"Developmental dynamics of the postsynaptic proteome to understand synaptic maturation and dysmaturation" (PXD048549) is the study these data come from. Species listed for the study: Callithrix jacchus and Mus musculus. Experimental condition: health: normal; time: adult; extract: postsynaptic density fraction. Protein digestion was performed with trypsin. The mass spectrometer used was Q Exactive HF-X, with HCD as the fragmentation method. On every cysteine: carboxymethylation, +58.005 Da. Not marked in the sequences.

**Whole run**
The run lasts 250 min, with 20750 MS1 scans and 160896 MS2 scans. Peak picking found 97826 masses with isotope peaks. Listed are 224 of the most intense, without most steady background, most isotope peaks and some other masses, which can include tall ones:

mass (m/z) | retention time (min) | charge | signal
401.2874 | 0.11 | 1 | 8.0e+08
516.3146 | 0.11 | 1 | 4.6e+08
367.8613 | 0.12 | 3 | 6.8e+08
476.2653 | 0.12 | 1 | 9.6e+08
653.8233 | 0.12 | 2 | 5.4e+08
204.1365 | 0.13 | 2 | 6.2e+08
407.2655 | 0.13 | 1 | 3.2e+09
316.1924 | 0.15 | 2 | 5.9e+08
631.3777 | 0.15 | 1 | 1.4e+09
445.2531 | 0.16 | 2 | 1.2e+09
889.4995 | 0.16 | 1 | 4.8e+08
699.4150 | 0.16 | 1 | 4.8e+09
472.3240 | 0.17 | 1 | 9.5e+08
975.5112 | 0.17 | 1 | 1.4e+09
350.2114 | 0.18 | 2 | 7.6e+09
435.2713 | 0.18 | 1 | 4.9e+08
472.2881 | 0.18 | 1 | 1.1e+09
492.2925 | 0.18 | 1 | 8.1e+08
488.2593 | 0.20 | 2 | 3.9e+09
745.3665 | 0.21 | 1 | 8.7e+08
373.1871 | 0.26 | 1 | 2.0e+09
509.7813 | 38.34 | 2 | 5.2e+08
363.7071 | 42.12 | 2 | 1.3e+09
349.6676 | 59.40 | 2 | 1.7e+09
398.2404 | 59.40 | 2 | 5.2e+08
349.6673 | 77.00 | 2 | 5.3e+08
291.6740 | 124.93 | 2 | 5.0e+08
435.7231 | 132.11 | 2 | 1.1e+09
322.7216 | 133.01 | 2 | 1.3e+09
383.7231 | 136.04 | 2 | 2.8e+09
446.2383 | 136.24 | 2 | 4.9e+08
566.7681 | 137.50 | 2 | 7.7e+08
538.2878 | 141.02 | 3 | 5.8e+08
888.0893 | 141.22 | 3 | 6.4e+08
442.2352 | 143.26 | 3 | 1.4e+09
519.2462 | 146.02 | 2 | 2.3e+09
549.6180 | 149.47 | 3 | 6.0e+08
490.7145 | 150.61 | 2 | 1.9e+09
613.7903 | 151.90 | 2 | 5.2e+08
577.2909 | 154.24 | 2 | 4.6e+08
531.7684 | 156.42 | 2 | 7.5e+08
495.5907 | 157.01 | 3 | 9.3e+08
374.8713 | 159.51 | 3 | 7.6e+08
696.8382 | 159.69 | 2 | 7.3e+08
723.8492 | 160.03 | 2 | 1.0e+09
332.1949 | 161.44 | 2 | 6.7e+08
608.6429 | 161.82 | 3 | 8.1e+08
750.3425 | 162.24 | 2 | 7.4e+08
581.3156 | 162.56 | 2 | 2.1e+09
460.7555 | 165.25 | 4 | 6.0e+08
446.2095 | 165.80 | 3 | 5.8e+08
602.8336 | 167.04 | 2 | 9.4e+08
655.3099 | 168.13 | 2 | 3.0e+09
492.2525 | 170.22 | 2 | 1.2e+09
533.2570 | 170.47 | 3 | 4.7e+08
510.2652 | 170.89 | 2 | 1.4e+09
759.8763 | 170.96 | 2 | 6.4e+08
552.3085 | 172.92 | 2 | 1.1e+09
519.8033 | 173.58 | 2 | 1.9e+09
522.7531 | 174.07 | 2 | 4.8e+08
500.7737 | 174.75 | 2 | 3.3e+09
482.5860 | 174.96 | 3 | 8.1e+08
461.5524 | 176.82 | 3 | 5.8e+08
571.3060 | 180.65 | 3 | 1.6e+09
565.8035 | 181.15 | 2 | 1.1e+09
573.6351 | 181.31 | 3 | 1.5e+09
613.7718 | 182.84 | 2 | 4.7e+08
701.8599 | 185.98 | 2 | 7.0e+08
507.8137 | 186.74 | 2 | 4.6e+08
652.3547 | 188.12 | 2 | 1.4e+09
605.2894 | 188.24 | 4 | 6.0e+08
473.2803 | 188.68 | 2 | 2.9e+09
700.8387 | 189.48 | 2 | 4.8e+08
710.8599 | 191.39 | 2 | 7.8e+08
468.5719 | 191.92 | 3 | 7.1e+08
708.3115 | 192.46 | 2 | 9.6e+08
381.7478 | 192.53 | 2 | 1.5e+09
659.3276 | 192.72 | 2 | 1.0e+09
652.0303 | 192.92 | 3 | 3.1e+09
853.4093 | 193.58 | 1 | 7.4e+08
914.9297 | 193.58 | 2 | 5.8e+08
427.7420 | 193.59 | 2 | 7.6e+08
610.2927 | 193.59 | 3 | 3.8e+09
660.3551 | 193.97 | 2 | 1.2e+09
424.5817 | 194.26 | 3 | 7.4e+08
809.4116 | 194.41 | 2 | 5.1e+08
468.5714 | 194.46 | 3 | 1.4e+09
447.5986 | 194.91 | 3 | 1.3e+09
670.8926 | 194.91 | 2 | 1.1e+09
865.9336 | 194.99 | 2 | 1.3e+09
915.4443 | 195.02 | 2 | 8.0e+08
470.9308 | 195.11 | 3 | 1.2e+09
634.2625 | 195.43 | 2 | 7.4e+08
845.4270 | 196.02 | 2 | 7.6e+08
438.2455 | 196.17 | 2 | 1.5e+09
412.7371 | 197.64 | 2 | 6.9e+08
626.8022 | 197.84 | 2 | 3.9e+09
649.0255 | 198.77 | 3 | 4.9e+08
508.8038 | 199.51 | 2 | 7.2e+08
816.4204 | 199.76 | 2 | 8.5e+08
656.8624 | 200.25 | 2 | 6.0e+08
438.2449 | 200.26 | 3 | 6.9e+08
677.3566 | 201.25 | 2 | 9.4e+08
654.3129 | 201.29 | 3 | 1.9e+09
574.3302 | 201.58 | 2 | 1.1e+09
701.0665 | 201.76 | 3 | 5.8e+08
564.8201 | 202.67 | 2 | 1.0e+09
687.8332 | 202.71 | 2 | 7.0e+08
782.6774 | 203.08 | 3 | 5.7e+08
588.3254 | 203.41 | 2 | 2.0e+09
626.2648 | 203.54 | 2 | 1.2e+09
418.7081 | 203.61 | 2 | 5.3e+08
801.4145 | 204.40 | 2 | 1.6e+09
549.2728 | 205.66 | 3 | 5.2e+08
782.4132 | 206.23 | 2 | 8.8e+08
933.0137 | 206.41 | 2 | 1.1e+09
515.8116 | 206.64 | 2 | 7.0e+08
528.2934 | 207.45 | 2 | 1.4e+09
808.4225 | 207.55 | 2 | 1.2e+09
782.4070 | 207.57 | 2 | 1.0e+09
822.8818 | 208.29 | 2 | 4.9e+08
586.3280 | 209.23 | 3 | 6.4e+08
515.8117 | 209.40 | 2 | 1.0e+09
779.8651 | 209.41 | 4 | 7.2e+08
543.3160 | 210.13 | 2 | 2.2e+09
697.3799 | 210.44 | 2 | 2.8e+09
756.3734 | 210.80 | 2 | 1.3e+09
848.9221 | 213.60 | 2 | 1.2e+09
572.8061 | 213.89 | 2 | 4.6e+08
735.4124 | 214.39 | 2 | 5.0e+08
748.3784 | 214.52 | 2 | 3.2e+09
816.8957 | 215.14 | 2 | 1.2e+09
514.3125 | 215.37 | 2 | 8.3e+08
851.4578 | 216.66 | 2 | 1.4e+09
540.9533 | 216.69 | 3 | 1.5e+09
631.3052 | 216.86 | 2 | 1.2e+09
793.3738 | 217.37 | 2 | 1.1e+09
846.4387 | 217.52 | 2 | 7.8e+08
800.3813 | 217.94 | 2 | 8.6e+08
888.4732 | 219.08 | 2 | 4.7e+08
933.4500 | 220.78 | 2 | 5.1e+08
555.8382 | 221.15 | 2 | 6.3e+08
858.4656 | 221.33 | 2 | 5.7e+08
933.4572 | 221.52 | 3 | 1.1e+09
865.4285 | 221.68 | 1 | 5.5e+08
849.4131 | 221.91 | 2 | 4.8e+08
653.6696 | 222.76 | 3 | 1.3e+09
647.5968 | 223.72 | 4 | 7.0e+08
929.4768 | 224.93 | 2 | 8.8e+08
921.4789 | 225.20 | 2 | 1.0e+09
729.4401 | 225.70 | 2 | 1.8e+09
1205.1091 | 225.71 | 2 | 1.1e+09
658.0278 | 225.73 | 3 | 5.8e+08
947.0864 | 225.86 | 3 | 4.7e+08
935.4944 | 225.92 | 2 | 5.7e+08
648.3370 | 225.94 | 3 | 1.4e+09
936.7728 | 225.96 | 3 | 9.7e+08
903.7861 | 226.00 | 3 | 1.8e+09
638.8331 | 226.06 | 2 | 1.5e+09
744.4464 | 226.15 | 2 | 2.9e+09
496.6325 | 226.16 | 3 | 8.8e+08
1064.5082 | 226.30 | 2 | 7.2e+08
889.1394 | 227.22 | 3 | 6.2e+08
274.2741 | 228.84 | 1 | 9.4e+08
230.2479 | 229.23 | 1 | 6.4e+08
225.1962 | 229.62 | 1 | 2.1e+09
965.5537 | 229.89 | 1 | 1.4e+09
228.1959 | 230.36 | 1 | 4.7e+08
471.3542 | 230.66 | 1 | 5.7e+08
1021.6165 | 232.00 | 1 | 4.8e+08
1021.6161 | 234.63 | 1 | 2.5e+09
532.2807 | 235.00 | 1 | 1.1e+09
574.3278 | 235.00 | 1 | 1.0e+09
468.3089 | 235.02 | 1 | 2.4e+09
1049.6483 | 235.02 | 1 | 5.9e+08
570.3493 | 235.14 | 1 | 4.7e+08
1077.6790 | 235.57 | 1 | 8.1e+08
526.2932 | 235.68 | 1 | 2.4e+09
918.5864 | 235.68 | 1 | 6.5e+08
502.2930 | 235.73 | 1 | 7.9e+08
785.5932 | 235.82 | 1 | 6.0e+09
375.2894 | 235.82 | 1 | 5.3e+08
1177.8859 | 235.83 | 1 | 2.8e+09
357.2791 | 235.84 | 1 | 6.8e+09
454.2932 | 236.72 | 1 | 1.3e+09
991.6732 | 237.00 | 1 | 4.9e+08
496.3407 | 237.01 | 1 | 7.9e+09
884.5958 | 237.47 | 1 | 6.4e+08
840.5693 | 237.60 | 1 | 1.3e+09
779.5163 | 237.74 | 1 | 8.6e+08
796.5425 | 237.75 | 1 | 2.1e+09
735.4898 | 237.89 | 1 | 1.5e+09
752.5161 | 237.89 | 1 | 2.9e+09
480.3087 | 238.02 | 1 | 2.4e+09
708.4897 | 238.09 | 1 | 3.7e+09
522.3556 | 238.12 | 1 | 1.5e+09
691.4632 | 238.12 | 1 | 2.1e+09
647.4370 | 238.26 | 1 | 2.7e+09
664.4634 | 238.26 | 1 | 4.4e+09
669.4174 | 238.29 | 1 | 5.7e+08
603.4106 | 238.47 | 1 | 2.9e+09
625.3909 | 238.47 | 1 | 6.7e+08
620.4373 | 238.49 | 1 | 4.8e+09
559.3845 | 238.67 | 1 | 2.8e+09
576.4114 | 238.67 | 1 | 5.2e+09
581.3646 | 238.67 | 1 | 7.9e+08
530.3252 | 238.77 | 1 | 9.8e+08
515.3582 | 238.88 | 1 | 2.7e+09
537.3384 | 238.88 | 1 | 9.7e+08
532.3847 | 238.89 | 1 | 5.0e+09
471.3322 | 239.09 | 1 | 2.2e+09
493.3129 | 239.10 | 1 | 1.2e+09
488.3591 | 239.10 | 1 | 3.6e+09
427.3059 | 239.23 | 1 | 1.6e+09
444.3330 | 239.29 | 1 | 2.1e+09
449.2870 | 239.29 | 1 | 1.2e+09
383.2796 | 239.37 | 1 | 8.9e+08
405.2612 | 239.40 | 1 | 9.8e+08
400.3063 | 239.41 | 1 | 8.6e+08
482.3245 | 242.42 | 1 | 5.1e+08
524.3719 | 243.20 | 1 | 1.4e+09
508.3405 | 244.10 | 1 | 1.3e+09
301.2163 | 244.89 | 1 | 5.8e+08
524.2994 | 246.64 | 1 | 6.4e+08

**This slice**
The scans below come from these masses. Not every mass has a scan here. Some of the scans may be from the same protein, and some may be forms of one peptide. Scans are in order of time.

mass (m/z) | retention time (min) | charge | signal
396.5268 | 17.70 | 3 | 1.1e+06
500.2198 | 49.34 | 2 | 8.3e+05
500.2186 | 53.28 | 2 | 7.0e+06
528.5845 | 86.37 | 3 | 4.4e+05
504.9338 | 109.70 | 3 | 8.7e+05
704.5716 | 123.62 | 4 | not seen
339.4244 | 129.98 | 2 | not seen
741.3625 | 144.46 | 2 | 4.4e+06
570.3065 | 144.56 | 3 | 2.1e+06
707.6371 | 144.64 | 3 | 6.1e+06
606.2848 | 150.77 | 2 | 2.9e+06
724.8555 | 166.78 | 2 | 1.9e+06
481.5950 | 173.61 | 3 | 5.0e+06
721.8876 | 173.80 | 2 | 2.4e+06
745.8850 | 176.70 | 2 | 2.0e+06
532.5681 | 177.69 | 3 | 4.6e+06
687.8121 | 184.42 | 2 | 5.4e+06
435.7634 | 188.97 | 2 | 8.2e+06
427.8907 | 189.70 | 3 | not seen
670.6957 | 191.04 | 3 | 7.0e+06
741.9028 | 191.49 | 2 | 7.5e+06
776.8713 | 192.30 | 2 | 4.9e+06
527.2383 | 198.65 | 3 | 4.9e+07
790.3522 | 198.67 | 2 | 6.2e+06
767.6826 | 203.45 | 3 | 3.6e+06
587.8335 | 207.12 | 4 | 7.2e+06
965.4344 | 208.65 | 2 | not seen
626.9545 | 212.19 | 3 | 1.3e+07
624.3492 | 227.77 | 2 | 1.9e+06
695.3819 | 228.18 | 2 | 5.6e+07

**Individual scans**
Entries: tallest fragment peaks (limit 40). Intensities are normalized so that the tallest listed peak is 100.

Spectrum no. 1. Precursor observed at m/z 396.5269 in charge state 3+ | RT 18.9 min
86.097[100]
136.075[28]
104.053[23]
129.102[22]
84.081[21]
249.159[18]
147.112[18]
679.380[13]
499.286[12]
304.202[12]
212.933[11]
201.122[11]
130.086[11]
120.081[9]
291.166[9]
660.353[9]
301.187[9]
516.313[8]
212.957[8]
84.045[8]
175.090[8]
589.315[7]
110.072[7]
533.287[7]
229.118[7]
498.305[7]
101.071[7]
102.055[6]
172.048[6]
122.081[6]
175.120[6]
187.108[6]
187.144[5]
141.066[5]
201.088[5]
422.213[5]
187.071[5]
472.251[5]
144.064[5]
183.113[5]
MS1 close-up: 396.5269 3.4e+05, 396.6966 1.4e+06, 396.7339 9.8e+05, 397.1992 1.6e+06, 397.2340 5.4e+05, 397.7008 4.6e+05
Peptide matches:
- QQQQAAEQEK (confidence 0.60)
- NSETGGAAPTPGK via the M+1 peak (confidence 0.05)
More than one peptide fits the precursor and some of the fragments.
Protein: Apoptosis-stimulating of p53 protein 2 (Tp53bp2, Q8CG79, Mus musculus), if the peptide is right
Ions assigned, assuming the first: 84.045 imm E-18, 84.081 imm K-17, 101.071 a1, 102.055 imm E, 129.102 y1-18, 130.086 y1-17, 147.112 y1

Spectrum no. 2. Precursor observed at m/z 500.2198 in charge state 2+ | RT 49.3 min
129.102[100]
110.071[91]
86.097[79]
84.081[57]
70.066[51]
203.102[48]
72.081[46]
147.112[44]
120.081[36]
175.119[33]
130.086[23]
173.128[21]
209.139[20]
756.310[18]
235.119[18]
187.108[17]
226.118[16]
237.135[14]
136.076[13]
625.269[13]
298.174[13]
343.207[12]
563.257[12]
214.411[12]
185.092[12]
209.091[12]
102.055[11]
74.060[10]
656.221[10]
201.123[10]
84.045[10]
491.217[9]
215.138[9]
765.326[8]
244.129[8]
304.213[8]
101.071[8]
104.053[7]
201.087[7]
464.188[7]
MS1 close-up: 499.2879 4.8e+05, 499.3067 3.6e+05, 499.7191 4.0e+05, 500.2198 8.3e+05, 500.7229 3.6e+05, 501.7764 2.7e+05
Peptide matches:
- DKMCSMVK (confidence 0.90)
Protein: Small ribosomal subunit protein eS1 (RPS3A, B0KW94)
Ions assigned: 72.081 imm V, 84.081 imm K-17, 104.053 imm M, 129.102 y1-18, 130.086 y1-17, 147.112 y1, 226.118 b2-18, 244.129 b2, 491.217 precursor-18^2+, 625.269 y5, 756.310 y6

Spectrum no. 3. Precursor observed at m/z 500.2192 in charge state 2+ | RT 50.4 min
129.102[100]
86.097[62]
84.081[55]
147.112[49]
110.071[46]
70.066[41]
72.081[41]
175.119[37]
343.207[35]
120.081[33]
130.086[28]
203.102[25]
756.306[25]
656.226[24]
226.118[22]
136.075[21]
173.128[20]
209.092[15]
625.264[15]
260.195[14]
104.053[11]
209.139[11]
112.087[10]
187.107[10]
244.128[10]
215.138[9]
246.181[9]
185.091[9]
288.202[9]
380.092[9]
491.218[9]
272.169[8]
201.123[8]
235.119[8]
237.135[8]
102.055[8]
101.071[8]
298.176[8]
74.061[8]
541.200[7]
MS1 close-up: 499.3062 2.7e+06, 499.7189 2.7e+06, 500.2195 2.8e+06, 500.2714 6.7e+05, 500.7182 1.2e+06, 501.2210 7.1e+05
The same precursor as scan 2. Shared peaks include that scan's b2, y1, y5 and y6.
Peptide matches:
- DKMCSMVK (confidence 0.99)
Protein: Small ribosomal subunit protein eS1 (RPS3A, B0KW94)
Ions assigned: 72.081 imm V, 84.081 imm K-17, 104.053 imm M, 129.102 y1-18, 130.086 y1-17, 147.112 y1, 226.118 b2-18, 244.128 b2, 246.181 y2, 380.092 internal MCS, 625.264 y5, 756.306 y6

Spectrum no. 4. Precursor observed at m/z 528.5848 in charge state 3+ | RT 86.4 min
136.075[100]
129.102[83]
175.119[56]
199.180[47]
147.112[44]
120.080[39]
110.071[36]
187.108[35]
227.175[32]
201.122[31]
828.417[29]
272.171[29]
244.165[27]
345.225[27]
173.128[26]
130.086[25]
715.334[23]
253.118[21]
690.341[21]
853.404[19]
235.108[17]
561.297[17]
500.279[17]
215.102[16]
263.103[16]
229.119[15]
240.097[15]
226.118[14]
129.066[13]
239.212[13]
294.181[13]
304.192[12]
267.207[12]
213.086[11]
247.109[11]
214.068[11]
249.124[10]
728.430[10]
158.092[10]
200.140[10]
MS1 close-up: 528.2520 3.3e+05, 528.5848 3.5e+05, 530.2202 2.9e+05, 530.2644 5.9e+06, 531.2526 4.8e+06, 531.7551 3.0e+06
Peptide matches:
- QETENKYETDLGR via the M+1 peak (confidence 0.90)
Protein: SH3 and multiple ankyrin repeat domains protein 2 isoform 1 (SHANK2, U3F2R7)
Ions assigned: 136.075 imm Y, 158.092 y1-17, 175.119 y1, 240.097 b2-18, 345.225 y3, 561.297 y5, 690.341 y6, 853.404 y7

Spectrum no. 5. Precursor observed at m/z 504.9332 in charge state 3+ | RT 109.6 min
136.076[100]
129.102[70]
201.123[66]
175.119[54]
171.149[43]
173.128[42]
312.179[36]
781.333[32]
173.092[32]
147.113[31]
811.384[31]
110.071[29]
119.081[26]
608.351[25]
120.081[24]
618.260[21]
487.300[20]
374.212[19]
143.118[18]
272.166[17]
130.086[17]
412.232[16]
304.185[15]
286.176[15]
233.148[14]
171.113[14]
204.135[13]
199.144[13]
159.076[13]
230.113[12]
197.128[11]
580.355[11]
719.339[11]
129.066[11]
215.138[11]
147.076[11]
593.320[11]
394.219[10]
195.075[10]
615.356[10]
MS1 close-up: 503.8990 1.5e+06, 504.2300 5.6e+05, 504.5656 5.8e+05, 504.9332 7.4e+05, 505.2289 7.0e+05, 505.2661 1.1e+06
Peptide matches:
- RAPSPVVSPTEMNK (confidence 0.90)
Protein: SH3 and multiple ankyrin repeat domains protein 2 isoform 1 (SHANK2, U3F2R7)
Ions assigned: 129.102 y1-18, 130.086 y1-17, 147.113 y1, 394.219 b4-18, 412.232 b4, 580.355 a6, 608.351 b6, 719.339 y6

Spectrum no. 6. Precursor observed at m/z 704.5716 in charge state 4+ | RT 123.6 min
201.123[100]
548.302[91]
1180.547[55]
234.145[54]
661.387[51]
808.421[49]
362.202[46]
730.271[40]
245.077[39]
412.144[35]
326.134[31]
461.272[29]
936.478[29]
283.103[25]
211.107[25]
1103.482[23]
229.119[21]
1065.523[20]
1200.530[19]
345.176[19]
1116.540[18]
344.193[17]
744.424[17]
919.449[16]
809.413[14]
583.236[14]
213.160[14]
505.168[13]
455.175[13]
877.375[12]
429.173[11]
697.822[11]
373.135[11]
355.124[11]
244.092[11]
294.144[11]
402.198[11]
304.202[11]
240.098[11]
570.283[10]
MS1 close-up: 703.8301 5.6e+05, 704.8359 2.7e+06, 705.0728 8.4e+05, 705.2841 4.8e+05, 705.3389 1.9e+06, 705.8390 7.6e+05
Peptide matches:
- VIQWCTHHKDDPPPPEDDENKEK (confidence 0.60)
Protein: S-phase kinase-associated protein 1 (Skp1, Q9WTX5, Mus musculus), if the peptide is right
Ions assigned: 213.160 b2, 697.822 y12^2+, 877.375 y7, 1103.482 y9, 1200.530 y10
Apparently also in the isolation window: EVDEQM(ox)LSVQSK [z=2] - 229.119 b2, 234.145 y2, 362.202 y3, 461.272 y4, 548.302 y5, 661.387 y6, 808.421 y7, 936.478 y8, 1065.523 y9, 1180.547 y10

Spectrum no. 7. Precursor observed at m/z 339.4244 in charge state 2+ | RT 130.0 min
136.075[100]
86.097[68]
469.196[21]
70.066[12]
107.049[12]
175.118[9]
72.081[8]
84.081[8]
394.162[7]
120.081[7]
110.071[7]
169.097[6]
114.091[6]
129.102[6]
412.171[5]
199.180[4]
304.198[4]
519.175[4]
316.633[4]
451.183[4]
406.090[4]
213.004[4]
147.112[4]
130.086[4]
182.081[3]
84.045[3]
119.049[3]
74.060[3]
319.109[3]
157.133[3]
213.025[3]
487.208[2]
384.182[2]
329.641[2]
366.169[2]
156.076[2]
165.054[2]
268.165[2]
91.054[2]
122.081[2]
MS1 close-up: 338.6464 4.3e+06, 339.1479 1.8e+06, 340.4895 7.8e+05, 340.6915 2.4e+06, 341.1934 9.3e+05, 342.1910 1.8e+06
Peptide matches: no reliable match

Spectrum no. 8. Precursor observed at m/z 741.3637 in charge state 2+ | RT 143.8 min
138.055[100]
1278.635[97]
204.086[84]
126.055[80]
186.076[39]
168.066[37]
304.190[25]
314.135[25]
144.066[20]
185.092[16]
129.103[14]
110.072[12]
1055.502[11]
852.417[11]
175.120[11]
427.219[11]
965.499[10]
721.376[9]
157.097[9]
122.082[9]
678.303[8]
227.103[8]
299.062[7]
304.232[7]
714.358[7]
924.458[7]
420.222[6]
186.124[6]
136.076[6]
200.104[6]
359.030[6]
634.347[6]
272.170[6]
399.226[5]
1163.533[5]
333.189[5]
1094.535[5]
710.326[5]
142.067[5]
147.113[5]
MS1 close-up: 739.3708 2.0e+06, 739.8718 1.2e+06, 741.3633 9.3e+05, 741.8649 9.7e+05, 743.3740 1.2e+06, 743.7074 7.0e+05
Peptide matches:
- SPEIMSTISGTR with O-linked sugar of composition HexNAc1 (+203.079 Da) (unlocalised) (confidence 0.90)
Protein: SH3 and multiple ankyrin repeat domains protein 2 isoform 1 (SHANK2, U3F2R7)
Ions assigned: 138.055 HexNAc fragment, 144.066 HexNAc fragment, 157.097 a2, 168.066 HexNAc-2H2O, 175.120 y1, 185.092 b2, 186.076 HexNAc-H2O, 204.086 HexNAc, 227.103 internal PE, 314.135 b3, 333.189 y3, 399.226 a4, 420.222 y4, 427.219 b4, 634.347 y6, 721.376 y7, 852.417 y8, 965.499 y9, 1094.535 y10, 1278.635 Y0

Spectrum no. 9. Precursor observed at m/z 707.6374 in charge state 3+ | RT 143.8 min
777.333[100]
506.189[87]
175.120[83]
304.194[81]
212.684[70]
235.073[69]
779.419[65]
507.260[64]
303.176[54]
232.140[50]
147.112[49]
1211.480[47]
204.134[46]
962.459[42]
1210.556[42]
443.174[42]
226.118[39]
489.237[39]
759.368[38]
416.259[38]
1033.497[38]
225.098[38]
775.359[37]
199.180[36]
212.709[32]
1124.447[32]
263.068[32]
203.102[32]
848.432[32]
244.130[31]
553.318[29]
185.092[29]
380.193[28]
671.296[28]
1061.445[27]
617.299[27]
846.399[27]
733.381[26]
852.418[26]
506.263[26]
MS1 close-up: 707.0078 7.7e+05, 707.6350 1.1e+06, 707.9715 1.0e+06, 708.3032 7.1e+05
Peptide matches:
- EPENHFM(ox)DGAEASAQGEAGR via the M+2 peak (confidence 0.90)
Protein: SH3 and multiple ankyrin repeat domains protein 2 isoform 1 (SHANK2, U3F2R7)
Ions assigned: 175.120 y1, 232.140 y2, 303.176 y3, 489.237 y5, 617.299 y6, 775.359 y8, 846.399 y9

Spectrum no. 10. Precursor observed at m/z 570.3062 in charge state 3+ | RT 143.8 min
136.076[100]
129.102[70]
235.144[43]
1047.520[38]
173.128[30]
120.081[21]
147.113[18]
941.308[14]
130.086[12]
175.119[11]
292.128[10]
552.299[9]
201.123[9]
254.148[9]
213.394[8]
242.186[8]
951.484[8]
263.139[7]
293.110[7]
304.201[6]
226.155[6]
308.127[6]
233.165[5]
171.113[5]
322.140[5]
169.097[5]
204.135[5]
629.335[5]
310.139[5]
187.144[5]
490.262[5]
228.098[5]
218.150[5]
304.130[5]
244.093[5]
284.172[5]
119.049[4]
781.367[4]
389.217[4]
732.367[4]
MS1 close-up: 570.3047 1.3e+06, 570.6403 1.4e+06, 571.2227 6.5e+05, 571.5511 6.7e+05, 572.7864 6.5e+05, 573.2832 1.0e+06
Peptide matches:
- VYGTIKPAFNQNSAAK (confidence 0.90)
Protein: SH3 and multiple ankyrin repeat domains protein 2 isoform 1 (SHANK2, U3F2R7)
Ions assigned: 120.081 imm F, 129.102 y1-18, 130.086 y1-17, 136.076 imm Y, 147.113 y1, 169.097 internal PA, 201.123 y2-17, 218.150 y2, 226.155 internal KP, 235.144 a2, 242.186 internal IK, 263.139 b2, 304.130 internal YGT-18, 322.140 internal YGT, 490.262 y5, 732.367 y7, 1047.520 y10

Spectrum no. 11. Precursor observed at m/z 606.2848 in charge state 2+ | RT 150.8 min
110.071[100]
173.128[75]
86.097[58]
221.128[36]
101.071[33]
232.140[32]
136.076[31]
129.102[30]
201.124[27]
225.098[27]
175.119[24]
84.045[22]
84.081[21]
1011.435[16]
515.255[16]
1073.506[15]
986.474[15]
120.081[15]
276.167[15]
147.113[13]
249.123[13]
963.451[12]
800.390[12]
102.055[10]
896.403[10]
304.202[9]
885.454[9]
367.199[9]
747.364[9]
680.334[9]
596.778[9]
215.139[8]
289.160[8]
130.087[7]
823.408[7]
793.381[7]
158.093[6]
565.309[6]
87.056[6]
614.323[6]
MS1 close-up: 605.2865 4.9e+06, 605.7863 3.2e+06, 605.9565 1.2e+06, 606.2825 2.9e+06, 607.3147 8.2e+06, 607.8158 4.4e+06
Peptide matches:
- SLDSEDLYNR (confidence 0.99)
Protein: SH3 and multiple ankyrin repeat domains protein 2 isoform 1 (SHANK2, U3F2R7)
Ions assigned: 84.045 imm E-18, 86.097 imm L/I, 87.056 imm N, 102.055 imm E, 136.076 imm Y, 158.093 y1-17, 173.128 a2, 175.119 y1, 201.124 b2, 289.160 y2, 565.309 y4, 680.334 y5, 896.403 y7, 1011.435 y8

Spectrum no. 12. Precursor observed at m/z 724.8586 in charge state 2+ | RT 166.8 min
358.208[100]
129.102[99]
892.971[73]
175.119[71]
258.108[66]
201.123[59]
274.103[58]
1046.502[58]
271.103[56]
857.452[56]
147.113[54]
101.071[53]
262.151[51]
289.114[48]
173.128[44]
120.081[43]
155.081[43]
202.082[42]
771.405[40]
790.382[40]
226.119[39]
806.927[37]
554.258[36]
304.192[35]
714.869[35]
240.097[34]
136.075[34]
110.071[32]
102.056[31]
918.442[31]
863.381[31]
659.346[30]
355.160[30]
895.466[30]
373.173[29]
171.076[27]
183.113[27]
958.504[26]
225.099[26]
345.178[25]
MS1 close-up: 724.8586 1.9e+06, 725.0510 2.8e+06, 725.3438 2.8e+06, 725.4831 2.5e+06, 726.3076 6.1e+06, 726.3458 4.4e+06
Peptide matches:
- TLQSRPPDYESR (confidence 0.75)
- SNSIQQMEQLNR via the M+1 peak (confidence 0.10)
More than one peptide fits the precursor and some of the fragments.
Protein: SH3 and multiple ankyrin repeat domains protein 2 isoform 1 (SHANK2, U3F2R7), if the peptide is right
Ions assigned, assuming the first: 101.071 imm Q, 102.056 imm E, 136.075 imm Y, 175.119 y1, 262.151 y2, 554.258 y4, 863.381 y7, 895.466 b8

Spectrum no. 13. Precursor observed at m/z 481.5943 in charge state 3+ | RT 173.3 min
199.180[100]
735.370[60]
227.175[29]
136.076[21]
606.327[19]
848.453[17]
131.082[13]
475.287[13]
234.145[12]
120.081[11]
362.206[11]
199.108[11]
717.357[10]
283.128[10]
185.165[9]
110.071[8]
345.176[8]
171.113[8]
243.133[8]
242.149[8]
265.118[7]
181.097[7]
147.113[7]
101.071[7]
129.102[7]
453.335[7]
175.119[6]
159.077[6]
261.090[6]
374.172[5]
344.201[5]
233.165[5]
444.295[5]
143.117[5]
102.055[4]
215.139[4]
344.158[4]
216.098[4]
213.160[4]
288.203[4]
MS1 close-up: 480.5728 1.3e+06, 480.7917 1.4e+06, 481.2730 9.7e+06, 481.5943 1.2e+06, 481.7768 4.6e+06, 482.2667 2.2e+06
Peptide matches:
- SAGLLMVHTVDATK (confidence 0.60)
Protein: SH3 and multiple ankyrin repeat domains protein 2 isoform 1 (SHANK2, U3F2R7), if the peptide is right
Ions assigned: 110.071 imm H, 129.102 y1-18, 131.082 a2, 147.113 y1, 159.077 b2, 216.098 b3

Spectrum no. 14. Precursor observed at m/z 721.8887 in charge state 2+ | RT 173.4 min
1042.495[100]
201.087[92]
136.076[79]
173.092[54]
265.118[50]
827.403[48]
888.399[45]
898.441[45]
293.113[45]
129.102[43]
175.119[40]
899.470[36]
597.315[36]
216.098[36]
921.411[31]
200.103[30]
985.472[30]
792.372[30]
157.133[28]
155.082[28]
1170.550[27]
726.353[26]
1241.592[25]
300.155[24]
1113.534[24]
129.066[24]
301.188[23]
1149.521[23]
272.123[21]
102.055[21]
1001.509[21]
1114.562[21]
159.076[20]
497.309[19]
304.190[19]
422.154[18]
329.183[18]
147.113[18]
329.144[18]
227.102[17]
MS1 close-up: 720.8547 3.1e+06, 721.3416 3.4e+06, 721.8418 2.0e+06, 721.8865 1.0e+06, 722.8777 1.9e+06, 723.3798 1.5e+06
Peptide matches:
- SAGLLMVHTVDATK (confidence 0.90)
Protein: SH3 and multiple ankyrin repeat domains protein 2 isoform 1 (SHANK2, U3F2R7)
Ions assigned: 129.102 y1-18, 147.113 y1, 159.076 b2, 216.098 b3, 301.188 y3-18, 329.183 b4, 1001.509 y9

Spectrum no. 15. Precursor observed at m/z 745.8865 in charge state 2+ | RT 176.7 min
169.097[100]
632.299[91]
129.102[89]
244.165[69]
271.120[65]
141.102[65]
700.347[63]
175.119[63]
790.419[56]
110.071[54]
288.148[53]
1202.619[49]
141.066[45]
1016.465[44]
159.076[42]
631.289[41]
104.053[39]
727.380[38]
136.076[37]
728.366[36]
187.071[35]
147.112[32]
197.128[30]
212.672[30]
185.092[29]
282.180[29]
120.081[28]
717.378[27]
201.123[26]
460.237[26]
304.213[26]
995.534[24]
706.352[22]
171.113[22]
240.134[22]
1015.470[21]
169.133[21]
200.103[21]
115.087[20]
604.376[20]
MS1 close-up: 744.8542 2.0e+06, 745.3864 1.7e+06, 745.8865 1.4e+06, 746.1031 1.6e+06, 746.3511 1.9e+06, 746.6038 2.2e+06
Peptide matches:
- MRPSLDAGFPTAAR via the M+1 peak (confidence 0.60)
Protein: SH3 and multiple ankyrin repeat domains protein 2 isoform 1 (SHANK2, U3F2R7), if the peptide is right
Ions assigned: 104.053 imm M, 120.081 imm F, 175.119 y1, 271.120 b2-17, 288.148 b2, 700.347 b6, 790.419 y8, 1202.619 y12

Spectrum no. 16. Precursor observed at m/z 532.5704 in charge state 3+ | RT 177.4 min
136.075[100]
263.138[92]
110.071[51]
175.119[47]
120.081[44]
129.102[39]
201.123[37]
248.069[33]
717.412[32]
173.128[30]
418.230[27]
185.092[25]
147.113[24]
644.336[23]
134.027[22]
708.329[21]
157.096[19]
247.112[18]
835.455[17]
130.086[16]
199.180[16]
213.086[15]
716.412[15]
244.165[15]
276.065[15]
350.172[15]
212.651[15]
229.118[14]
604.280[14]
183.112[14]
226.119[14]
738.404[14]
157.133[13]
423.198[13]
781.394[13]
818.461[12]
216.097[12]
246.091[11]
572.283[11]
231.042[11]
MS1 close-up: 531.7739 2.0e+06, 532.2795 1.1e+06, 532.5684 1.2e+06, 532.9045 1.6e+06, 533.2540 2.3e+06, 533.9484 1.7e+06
Peptide matches:
- NCLTNFHGM(ox)DLTR (confidence 0.90)
Protein: Small ribosomal subunit protein eS1 (RPS3A, B0KW94)
Ions assigned: 110.071 imm H, 120.081 imm F, 175.119 y1, 248.069 a2, 276.065 b2, 423.198 y7^2+, 572.283 y10-64^2+, 604.280 y10^2+, 644.336 y6-64, 708.329 y6, 781.394 y7-64

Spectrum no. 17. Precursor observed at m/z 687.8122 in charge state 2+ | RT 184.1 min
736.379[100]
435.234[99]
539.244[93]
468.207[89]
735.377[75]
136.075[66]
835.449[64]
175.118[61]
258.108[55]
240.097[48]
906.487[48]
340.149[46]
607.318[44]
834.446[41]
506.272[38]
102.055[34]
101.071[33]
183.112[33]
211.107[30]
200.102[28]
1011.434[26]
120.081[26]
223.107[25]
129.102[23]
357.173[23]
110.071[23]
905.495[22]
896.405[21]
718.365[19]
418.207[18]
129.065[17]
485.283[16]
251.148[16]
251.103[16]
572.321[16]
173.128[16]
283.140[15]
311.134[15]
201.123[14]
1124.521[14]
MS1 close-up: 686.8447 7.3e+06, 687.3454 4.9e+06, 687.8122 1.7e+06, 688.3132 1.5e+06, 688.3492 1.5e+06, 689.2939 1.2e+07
Relative to scan 11, the neutral mass is about 163.05 Da heavier. Recurring here: scan 11's y1, y7 and y8.
Peptide matches:
- YSLDSEDLYNR (confidence 0.90)
Protein: SH3 and multiple ankyrin repeat domains protein 2 isoform 1 (SHANK2, U3F2R7)
Ions assigned: 102.055 imm E, 136.075 imm Y, 175.118 y1, 223.107 a2, 251.103 b2, 896.405 y7, 1011.434 y8, 1124.521 y9

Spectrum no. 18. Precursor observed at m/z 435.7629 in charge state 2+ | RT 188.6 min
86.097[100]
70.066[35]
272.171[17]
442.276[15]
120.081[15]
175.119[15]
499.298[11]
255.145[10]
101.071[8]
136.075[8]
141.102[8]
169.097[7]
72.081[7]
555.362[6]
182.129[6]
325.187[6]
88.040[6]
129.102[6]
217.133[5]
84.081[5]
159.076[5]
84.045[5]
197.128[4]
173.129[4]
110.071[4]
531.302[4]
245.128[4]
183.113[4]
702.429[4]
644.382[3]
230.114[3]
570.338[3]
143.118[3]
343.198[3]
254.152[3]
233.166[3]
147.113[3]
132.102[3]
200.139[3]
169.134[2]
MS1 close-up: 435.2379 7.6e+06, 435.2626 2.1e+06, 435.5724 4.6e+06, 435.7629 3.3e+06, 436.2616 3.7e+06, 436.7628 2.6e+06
Peptide matches:
- APFLGLPR (confidence 0.98)
Protein: SH3 and multiple ankyrin repeat domains protein 2 isoform 1 (SHANK2, U3F2R7)
Ions assigned: 70.066 imm P, 86.097 imm L/I, 120.081 imm F, 141.102 a2, 169.097 b2, 175.119 y1, 217.133 internal PF-28, 245.128 internal PF, 255.145 y2-17, 272.171 y2, 442.276 y4, 555.362 y5, 702.429 y6

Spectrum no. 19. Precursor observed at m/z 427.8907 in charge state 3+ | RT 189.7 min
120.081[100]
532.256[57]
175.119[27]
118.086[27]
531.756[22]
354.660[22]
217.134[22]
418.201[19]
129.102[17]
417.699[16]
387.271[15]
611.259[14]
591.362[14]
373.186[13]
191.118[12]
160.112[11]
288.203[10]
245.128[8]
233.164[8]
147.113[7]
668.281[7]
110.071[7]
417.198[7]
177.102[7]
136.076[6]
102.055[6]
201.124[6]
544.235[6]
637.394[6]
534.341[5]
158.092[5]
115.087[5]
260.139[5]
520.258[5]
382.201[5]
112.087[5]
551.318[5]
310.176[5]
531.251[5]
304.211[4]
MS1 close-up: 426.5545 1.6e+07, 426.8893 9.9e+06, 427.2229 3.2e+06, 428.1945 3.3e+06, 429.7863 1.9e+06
Peptide matches:
- KDNEGFGFVLR (confidence 0.99)
Protein: SH3 and multiple ankyrin repeat domains protein 2 isoform 1 (SHANK2, U3F2R7)
Ions assigned: 102.055 imm E, 112.087 imm R-17, 120.081 imm F, 158.092 y1-17, 175.119 y1, 288.203 y2, 387.271 y3, 534.341 y4, 544.235 b5, 591.362 y5

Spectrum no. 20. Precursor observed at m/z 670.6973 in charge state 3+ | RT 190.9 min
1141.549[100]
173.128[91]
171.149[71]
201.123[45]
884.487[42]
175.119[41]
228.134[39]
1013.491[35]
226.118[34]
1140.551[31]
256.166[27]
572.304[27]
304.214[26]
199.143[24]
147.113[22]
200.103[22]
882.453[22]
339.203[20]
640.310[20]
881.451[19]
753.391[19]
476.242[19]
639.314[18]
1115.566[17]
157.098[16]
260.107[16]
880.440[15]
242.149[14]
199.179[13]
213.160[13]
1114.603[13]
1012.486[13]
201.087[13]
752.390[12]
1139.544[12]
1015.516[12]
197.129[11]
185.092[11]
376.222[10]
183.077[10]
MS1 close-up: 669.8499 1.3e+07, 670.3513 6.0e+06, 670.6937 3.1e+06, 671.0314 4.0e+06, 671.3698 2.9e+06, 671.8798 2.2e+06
Peptide matches:
- SLSPQLLQQMPSKPEGAAK (confidence 0.90)
Protein: SH3 and multiple ankyrin repeat domains protein 2 isoform 1 (SHANK2, U3F2R7)
Ions assigned: 147.113 y1, 173.128 a2, 200.103 internal GAA, 201.123 b2, 339.203 internal PQL, 572.304 y6, 884.487 y9, 1015.516 y10
Apparently also in the isolation window: VVGAMQLYSVDR [z=2] - 175.119 y1, 199.143 b2, 256.166 b3, 476.242 y4, 752.390 y6, 1139.544 y10

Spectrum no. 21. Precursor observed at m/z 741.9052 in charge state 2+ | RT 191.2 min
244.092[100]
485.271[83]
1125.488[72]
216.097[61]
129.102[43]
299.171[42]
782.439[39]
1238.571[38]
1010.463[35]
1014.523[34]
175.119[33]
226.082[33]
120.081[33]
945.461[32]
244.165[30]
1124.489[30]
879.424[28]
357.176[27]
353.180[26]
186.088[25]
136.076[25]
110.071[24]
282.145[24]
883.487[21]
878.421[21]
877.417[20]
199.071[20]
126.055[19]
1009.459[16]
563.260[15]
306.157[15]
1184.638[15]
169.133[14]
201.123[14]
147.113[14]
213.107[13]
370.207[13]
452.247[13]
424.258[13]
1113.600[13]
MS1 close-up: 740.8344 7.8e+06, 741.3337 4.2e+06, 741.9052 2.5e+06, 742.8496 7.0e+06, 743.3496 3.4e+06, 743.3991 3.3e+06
Peptide matches:
- QGIAVMTPTVPGSPK (confidence 0.99)
Protein: SH3 and multiple ankyrin repeat domains protein 2 isoform 1 (SHANK2, U3F2R7)
Ions assigned: 129.102 y1-18, 147.113 y1, 186.088 b2, 244.165 y2, 282.145 b3-17, 299.171 b3, 353.180 b4-17, 370.207 b4, 452.247 b5-17, 485.271 y5, 782.439 y8, 883.487 y9, 1014.523 y10, 1113.600 y11, 1184.638 y12

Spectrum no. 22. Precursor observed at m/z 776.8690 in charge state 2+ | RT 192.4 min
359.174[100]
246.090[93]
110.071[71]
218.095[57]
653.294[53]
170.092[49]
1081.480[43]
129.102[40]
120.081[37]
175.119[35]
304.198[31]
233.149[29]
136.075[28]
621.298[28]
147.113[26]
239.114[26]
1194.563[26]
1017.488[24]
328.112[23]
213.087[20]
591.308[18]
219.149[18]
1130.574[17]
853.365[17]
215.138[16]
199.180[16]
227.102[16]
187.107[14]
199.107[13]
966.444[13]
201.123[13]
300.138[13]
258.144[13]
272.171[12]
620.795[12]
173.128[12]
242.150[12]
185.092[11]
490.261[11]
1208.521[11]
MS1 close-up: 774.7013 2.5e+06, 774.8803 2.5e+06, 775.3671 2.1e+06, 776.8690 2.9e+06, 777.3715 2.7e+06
Peptide matches:
- NMLIDIM(ox)DTSQQK (confidence 0.99)
Protein: SH3 and multiple ankyrin repeat domains protein 2 isoform 1 (SHANK2, U3F2R7)
Ions assigned: 129.102 y1-18, 147.113 y1, 218.095 a2, 246.090 b2, 258.144 y2-17, 359.174 b3, 490.261 y4, 591.308 y5, 853.365 y7, 1017.488 y9-64, 1081.480 y9, 1194.563 y10

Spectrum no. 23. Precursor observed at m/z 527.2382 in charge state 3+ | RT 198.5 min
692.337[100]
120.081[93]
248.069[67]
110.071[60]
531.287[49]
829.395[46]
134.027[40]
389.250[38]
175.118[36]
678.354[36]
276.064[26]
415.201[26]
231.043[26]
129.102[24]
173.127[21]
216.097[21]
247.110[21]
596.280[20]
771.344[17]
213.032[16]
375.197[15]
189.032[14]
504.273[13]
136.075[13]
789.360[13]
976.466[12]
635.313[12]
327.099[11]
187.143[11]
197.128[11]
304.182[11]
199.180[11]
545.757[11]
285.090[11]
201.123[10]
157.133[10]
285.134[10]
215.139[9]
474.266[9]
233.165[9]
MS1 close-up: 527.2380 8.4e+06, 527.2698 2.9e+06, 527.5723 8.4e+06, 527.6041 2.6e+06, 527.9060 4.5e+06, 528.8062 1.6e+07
Compared with scan 16, the neutral mass is about 16.00 Da lighter. Recurring here: scan 16's b2 and y1. Shifted by that mass, divided by the ion's charge: scan 16's y6 to 692.337, y7^2+ to 415.201, y10^2+ to 596.280.
Peptide matches:
- NCLTNFHGMDLTR (confidence 0.99)
Protein: Small ribosomal subunit protein eS1 (RPS3A, B0KW94)
Ions assigned: 110.071 imm H, 120.081 imm F, 175.118 y1, 187.143 internal LT-28, 197.128 internal LT-18, 215.139 internal LT, 216.097 internal TN, 248.069 a2, 276.064 b2, 285.134 internal FH, 389.250 y3, 415.201 y7^2+, 504.273 y4, 545.757 y9^2+, 596.280 y10^2+, 635.313 y5, 692.337 y6, 829.395 y7, 976.466 y8

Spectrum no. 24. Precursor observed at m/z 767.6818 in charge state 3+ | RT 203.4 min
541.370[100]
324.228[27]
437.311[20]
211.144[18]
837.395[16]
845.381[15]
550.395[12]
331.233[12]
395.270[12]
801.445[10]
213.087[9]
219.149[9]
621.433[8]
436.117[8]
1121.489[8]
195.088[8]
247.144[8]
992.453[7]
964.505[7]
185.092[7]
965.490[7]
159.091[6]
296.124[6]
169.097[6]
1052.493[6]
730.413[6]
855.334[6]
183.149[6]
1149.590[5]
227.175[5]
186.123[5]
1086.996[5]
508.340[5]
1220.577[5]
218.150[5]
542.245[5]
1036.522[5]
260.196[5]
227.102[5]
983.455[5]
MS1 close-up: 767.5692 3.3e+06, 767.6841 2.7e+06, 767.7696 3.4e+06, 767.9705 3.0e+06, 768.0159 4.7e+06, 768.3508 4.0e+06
Peptide matches:
- GHIGWFPAECVEEVQCKPR (confidence 0.60)
- MSVDPHCAERGFEALHTQSK (confidence 0.05)
More than one peptide fits the precursor and some of the fragments.
Protein: SH3 and multiple ankyrin repeat domains protein 2 isoform 1 (SHANK2, U3F2R7), if the peptide is right
Ions assigned, assuming the first: 159.091 imm W, 195.088 b2

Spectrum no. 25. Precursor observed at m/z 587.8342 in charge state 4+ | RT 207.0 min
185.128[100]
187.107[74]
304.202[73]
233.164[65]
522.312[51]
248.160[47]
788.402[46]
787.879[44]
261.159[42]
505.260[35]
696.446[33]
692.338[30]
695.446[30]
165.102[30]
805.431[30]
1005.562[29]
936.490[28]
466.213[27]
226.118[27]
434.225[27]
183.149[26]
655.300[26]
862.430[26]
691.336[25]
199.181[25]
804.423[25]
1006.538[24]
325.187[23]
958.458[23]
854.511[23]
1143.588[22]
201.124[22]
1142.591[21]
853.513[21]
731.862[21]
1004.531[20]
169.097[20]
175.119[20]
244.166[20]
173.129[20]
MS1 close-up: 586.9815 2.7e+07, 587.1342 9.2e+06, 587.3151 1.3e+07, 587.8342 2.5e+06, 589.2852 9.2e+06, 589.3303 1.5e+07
Peptide matches:
- LFVVIKPYQPQVDGEIPLHR (confidence 0.60)
Protein: SH3 and multiple ankyrin repeat domains protein 2 isoform 1 (SHANK2, U3F2R7), if the peptide is right
Ions assigned: 175.119 y1, 233.164 a2, 261.159 b2, 522.312 y4, 804.423 y7-17, 936.490 y8

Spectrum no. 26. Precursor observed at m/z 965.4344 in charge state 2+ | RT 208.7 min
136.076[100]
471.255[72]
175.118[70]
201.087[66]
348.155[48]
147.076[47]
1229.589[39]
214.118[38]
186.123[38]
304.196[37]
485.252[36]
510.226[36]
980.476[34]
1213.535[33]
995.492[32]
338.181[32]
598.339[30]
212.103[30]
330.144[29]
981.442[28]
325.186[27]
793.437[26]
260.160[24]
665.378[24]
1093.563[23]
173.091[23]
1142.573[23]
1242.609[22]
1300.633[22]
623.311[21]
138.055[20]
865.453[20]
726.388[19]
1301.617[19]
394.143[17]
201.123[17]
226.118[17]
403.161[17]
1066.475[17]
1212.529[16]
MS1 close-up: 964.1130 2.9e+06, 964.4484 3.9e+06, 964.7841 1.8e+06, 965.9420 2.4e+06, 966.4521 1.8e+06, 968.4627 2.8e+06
Peptide matches:
- EAFMDNEIDGSHLPNLQ (confidence 0.99)
Protein: SH3 and multiple ankyrin repeat domains protein 2 isoform 1 (SHANK2, U3F2R7)
Ions assigned: 147.076 y1, 173.091 a2, 201.087 b2, 260.160 y2, 325.186 internal LPN, 330.144 b3-18, 338.181 internal SHL, 348.155 b3, 394.143 internal FMD, 471.255 y4, 865.453 y8, 980.476 y9, 1093.563 y10

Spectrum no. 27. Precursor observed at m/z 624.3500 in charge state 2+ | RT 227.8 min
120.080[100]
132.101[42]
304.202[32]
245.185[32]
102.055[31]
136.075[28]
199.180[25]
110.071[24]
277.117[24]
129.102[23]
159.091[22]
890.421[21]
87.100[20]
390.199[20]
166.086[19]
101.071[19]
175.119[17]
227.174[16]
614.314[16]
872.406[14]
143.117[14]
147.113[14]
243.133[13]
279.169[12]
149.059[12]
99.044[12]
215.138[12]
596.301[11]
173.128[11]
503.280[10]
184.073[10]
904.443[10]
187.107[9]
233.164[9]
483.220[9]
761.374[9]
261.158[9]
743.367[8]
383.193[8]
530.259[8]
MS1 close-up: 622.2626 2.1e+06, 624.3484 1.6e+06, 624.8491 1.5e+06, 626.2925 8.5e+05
Peptide matches:
- VDQGTLFELIL (confidence 0.99)
Protein: S-phase kinase-associated protein 1 (Skp1, Q9WTX5, Mus musculus)
Ions assigned: 101.071 imm Q, 102.055 imm E, 120.080 imm F, 132.101 y1, 187.107 a2, 227.174 y2-18, 245.185 y2, 390.199 internal LFE, 483.220 b5-18, 596.301 b6-18, 614.314 b6, 743.367 b7-18, 761.374 b7, 872.406 b8-18, 890.421 b8

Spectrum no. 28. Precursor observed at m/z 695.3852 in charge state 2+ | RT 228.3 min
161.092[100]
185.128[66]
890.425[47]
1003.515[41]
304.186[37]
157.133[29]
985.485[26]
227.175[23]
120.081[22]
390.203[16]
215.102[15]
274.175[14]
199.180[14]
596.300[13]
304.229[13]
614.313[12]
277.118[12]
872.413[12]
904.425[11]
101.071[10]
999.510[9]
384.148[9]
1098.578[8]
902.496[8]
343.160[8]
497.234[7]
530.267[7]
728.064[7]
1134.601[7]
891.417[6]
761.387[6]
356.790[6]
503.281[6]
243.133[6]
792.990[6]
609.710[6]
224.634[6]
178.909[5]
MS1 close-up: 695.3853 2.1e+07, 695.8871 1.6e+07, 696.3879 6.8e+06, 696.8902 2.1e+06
Against scan 27, this peptide measures about 142.07 Da heavier. Shared peaks include scan 27's b6, b7 and b8. Shifted by that mass: scan 27's y1 to 274.175 (y3 here).
Peptide matches:
- VDQGTLFELILAA (confidence 0.99)
Protein: S-phase kinase-associated protein 1 (Skp1, Q9WTX5, Mus musculus)
Ions assigned: 101.071 imm Q, 120.081 imm F, 157.133 internal LA-28, 161.092 y2, 185.128 internal LA, 199.180 internal LI-28, 215.102 b2, 227.175 internal LI, 243.133 internal EL, 274.175 y3, 277.118 internal FE, 343.160 b3, 390.203 internal LFE, 596.300 b6-18, 614.313 b6, 761.387 b7, 872.413 b8-18, 890.425 b8, 1003.515 b9, 1098.578 b10-18

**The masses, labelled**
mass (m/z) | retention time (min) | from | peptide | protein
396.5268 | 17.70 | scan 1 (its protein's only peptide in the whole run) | QQQQAAEQEK (uncertain) | Tp53bp2, if the peptide is right (rests on one peptide)
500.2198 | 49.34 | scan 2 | DKMCSMVK | RPS3A
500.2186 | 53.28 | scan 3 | DKMCSMVK | RPS3A
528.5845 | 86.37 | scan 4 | QETENKYETDLGR via the M+1 peak | SHANK2
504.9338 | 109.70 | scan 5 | RAPSPVVSPTEMNK | SHANK2
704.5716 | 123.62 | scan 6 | VIQWCTHHKDDPPPPEDDENKEK (uncertain) | Skp1, if the peptide is right
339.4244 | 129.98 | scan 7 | no label | -
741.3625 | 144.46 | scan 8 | SPEIMSTISGTR with O-linked sugar of composition HexNAc1 (+203.079 Da) (unlocalised) | SHANK2
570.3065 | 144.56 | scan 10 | VYGTIKPAFNQNSAAK | SHANK2
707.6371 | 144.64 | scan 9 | EPENHFM(ox)DGAEASAQGEAGR via the M+2 peak | SHANK2
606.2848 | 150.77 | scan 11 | SLDSEDLYNR | SHANK2
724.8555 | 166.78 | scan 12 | TLQSRPPDYESR (uncertain) | SHANK2, if the peptide is right
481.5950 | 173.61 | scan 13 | SAGLLMVHTVDATK (uncertain) | SHANK2, if the peptide is right
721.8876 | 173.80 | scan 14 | SAGLLMVHTVDATK | SHANK2
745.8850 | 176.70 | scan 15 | MRPSLDAGFPTAAR via the M+1 peak (uncertain) | SHANK2, if the peptide is right
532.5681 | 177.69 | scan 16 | NCLTNFHGM(ox)DLTR | RPS3A
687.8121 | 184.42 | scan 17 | YSLDSEDLYNR | SHANK2
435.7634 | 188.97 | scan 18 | APFLGLPR | SHANK2
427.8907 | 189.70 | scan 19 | KDNEGFGFVLR | SHANK2
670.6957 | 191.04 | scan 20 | SLSPQLLQQMPSKPEGAAK | SHANK2
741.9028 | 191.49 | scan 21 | QGIAVMTPTVPGSPK | SHANK2
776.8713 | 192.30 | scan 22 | NMLIDIM(ox)DTSQQK | SHANK2
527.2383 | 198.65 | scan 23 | NCLTNFHGMDLTR | RPS3A
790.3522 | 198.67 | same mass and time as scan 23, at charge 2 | NCLTNFHGMDLTR | RPS3A
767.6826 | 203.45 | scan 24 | GHIGWFPAECVEEVQCKPR (uncertain) | SHANK2, if the peptide is right
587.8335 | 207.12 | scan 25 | LFVVIKPYQPQVDGEIPLHR (uncertain) | SHANK2, if the peptide is right
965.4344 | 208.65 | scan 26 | EAFMDNEIDGSHLPNLQ | SHANK2
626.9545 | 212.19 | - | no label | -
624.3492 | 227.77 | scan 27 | VDQGTLFELIL | Skp1
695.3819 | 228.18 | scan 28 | VDQGTLFELILAA | Skp1

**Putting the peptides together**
- Scans 2, 3, 16 and 23: 2 peptides of Small ribosomal subunit protein eS1 (RPS3A, B0KW94). These scans cover residues 95-115 of its 264 residues.
- Scans 4, 5, 8, 9, 10, 11, 14, 17, 18, 19, 20, 21, 22 and 26: 14 peptides of SH3 and multiple ankyrin repeat domains protein 2 isoform 1 (SHANK2, U3F2R7). These scans cover residues 444-462, 632-642, 819-841, 916-931, 959-969, 1152-1171, 1276-1288, 1297-1323, 1661-1672, 1706-1719 and 1805-1821 of its 1849 residues. Scans 12, 13, 15, 24 and 25 may belong here too.
- Scans 27 and 28: 2 peptides of S-phase kinase-associated protein 1 (Skp1, Q9WTX5, Mus musculus). These scans cover residues 95-107 of its 163 residues. Scan 6 may belong here too.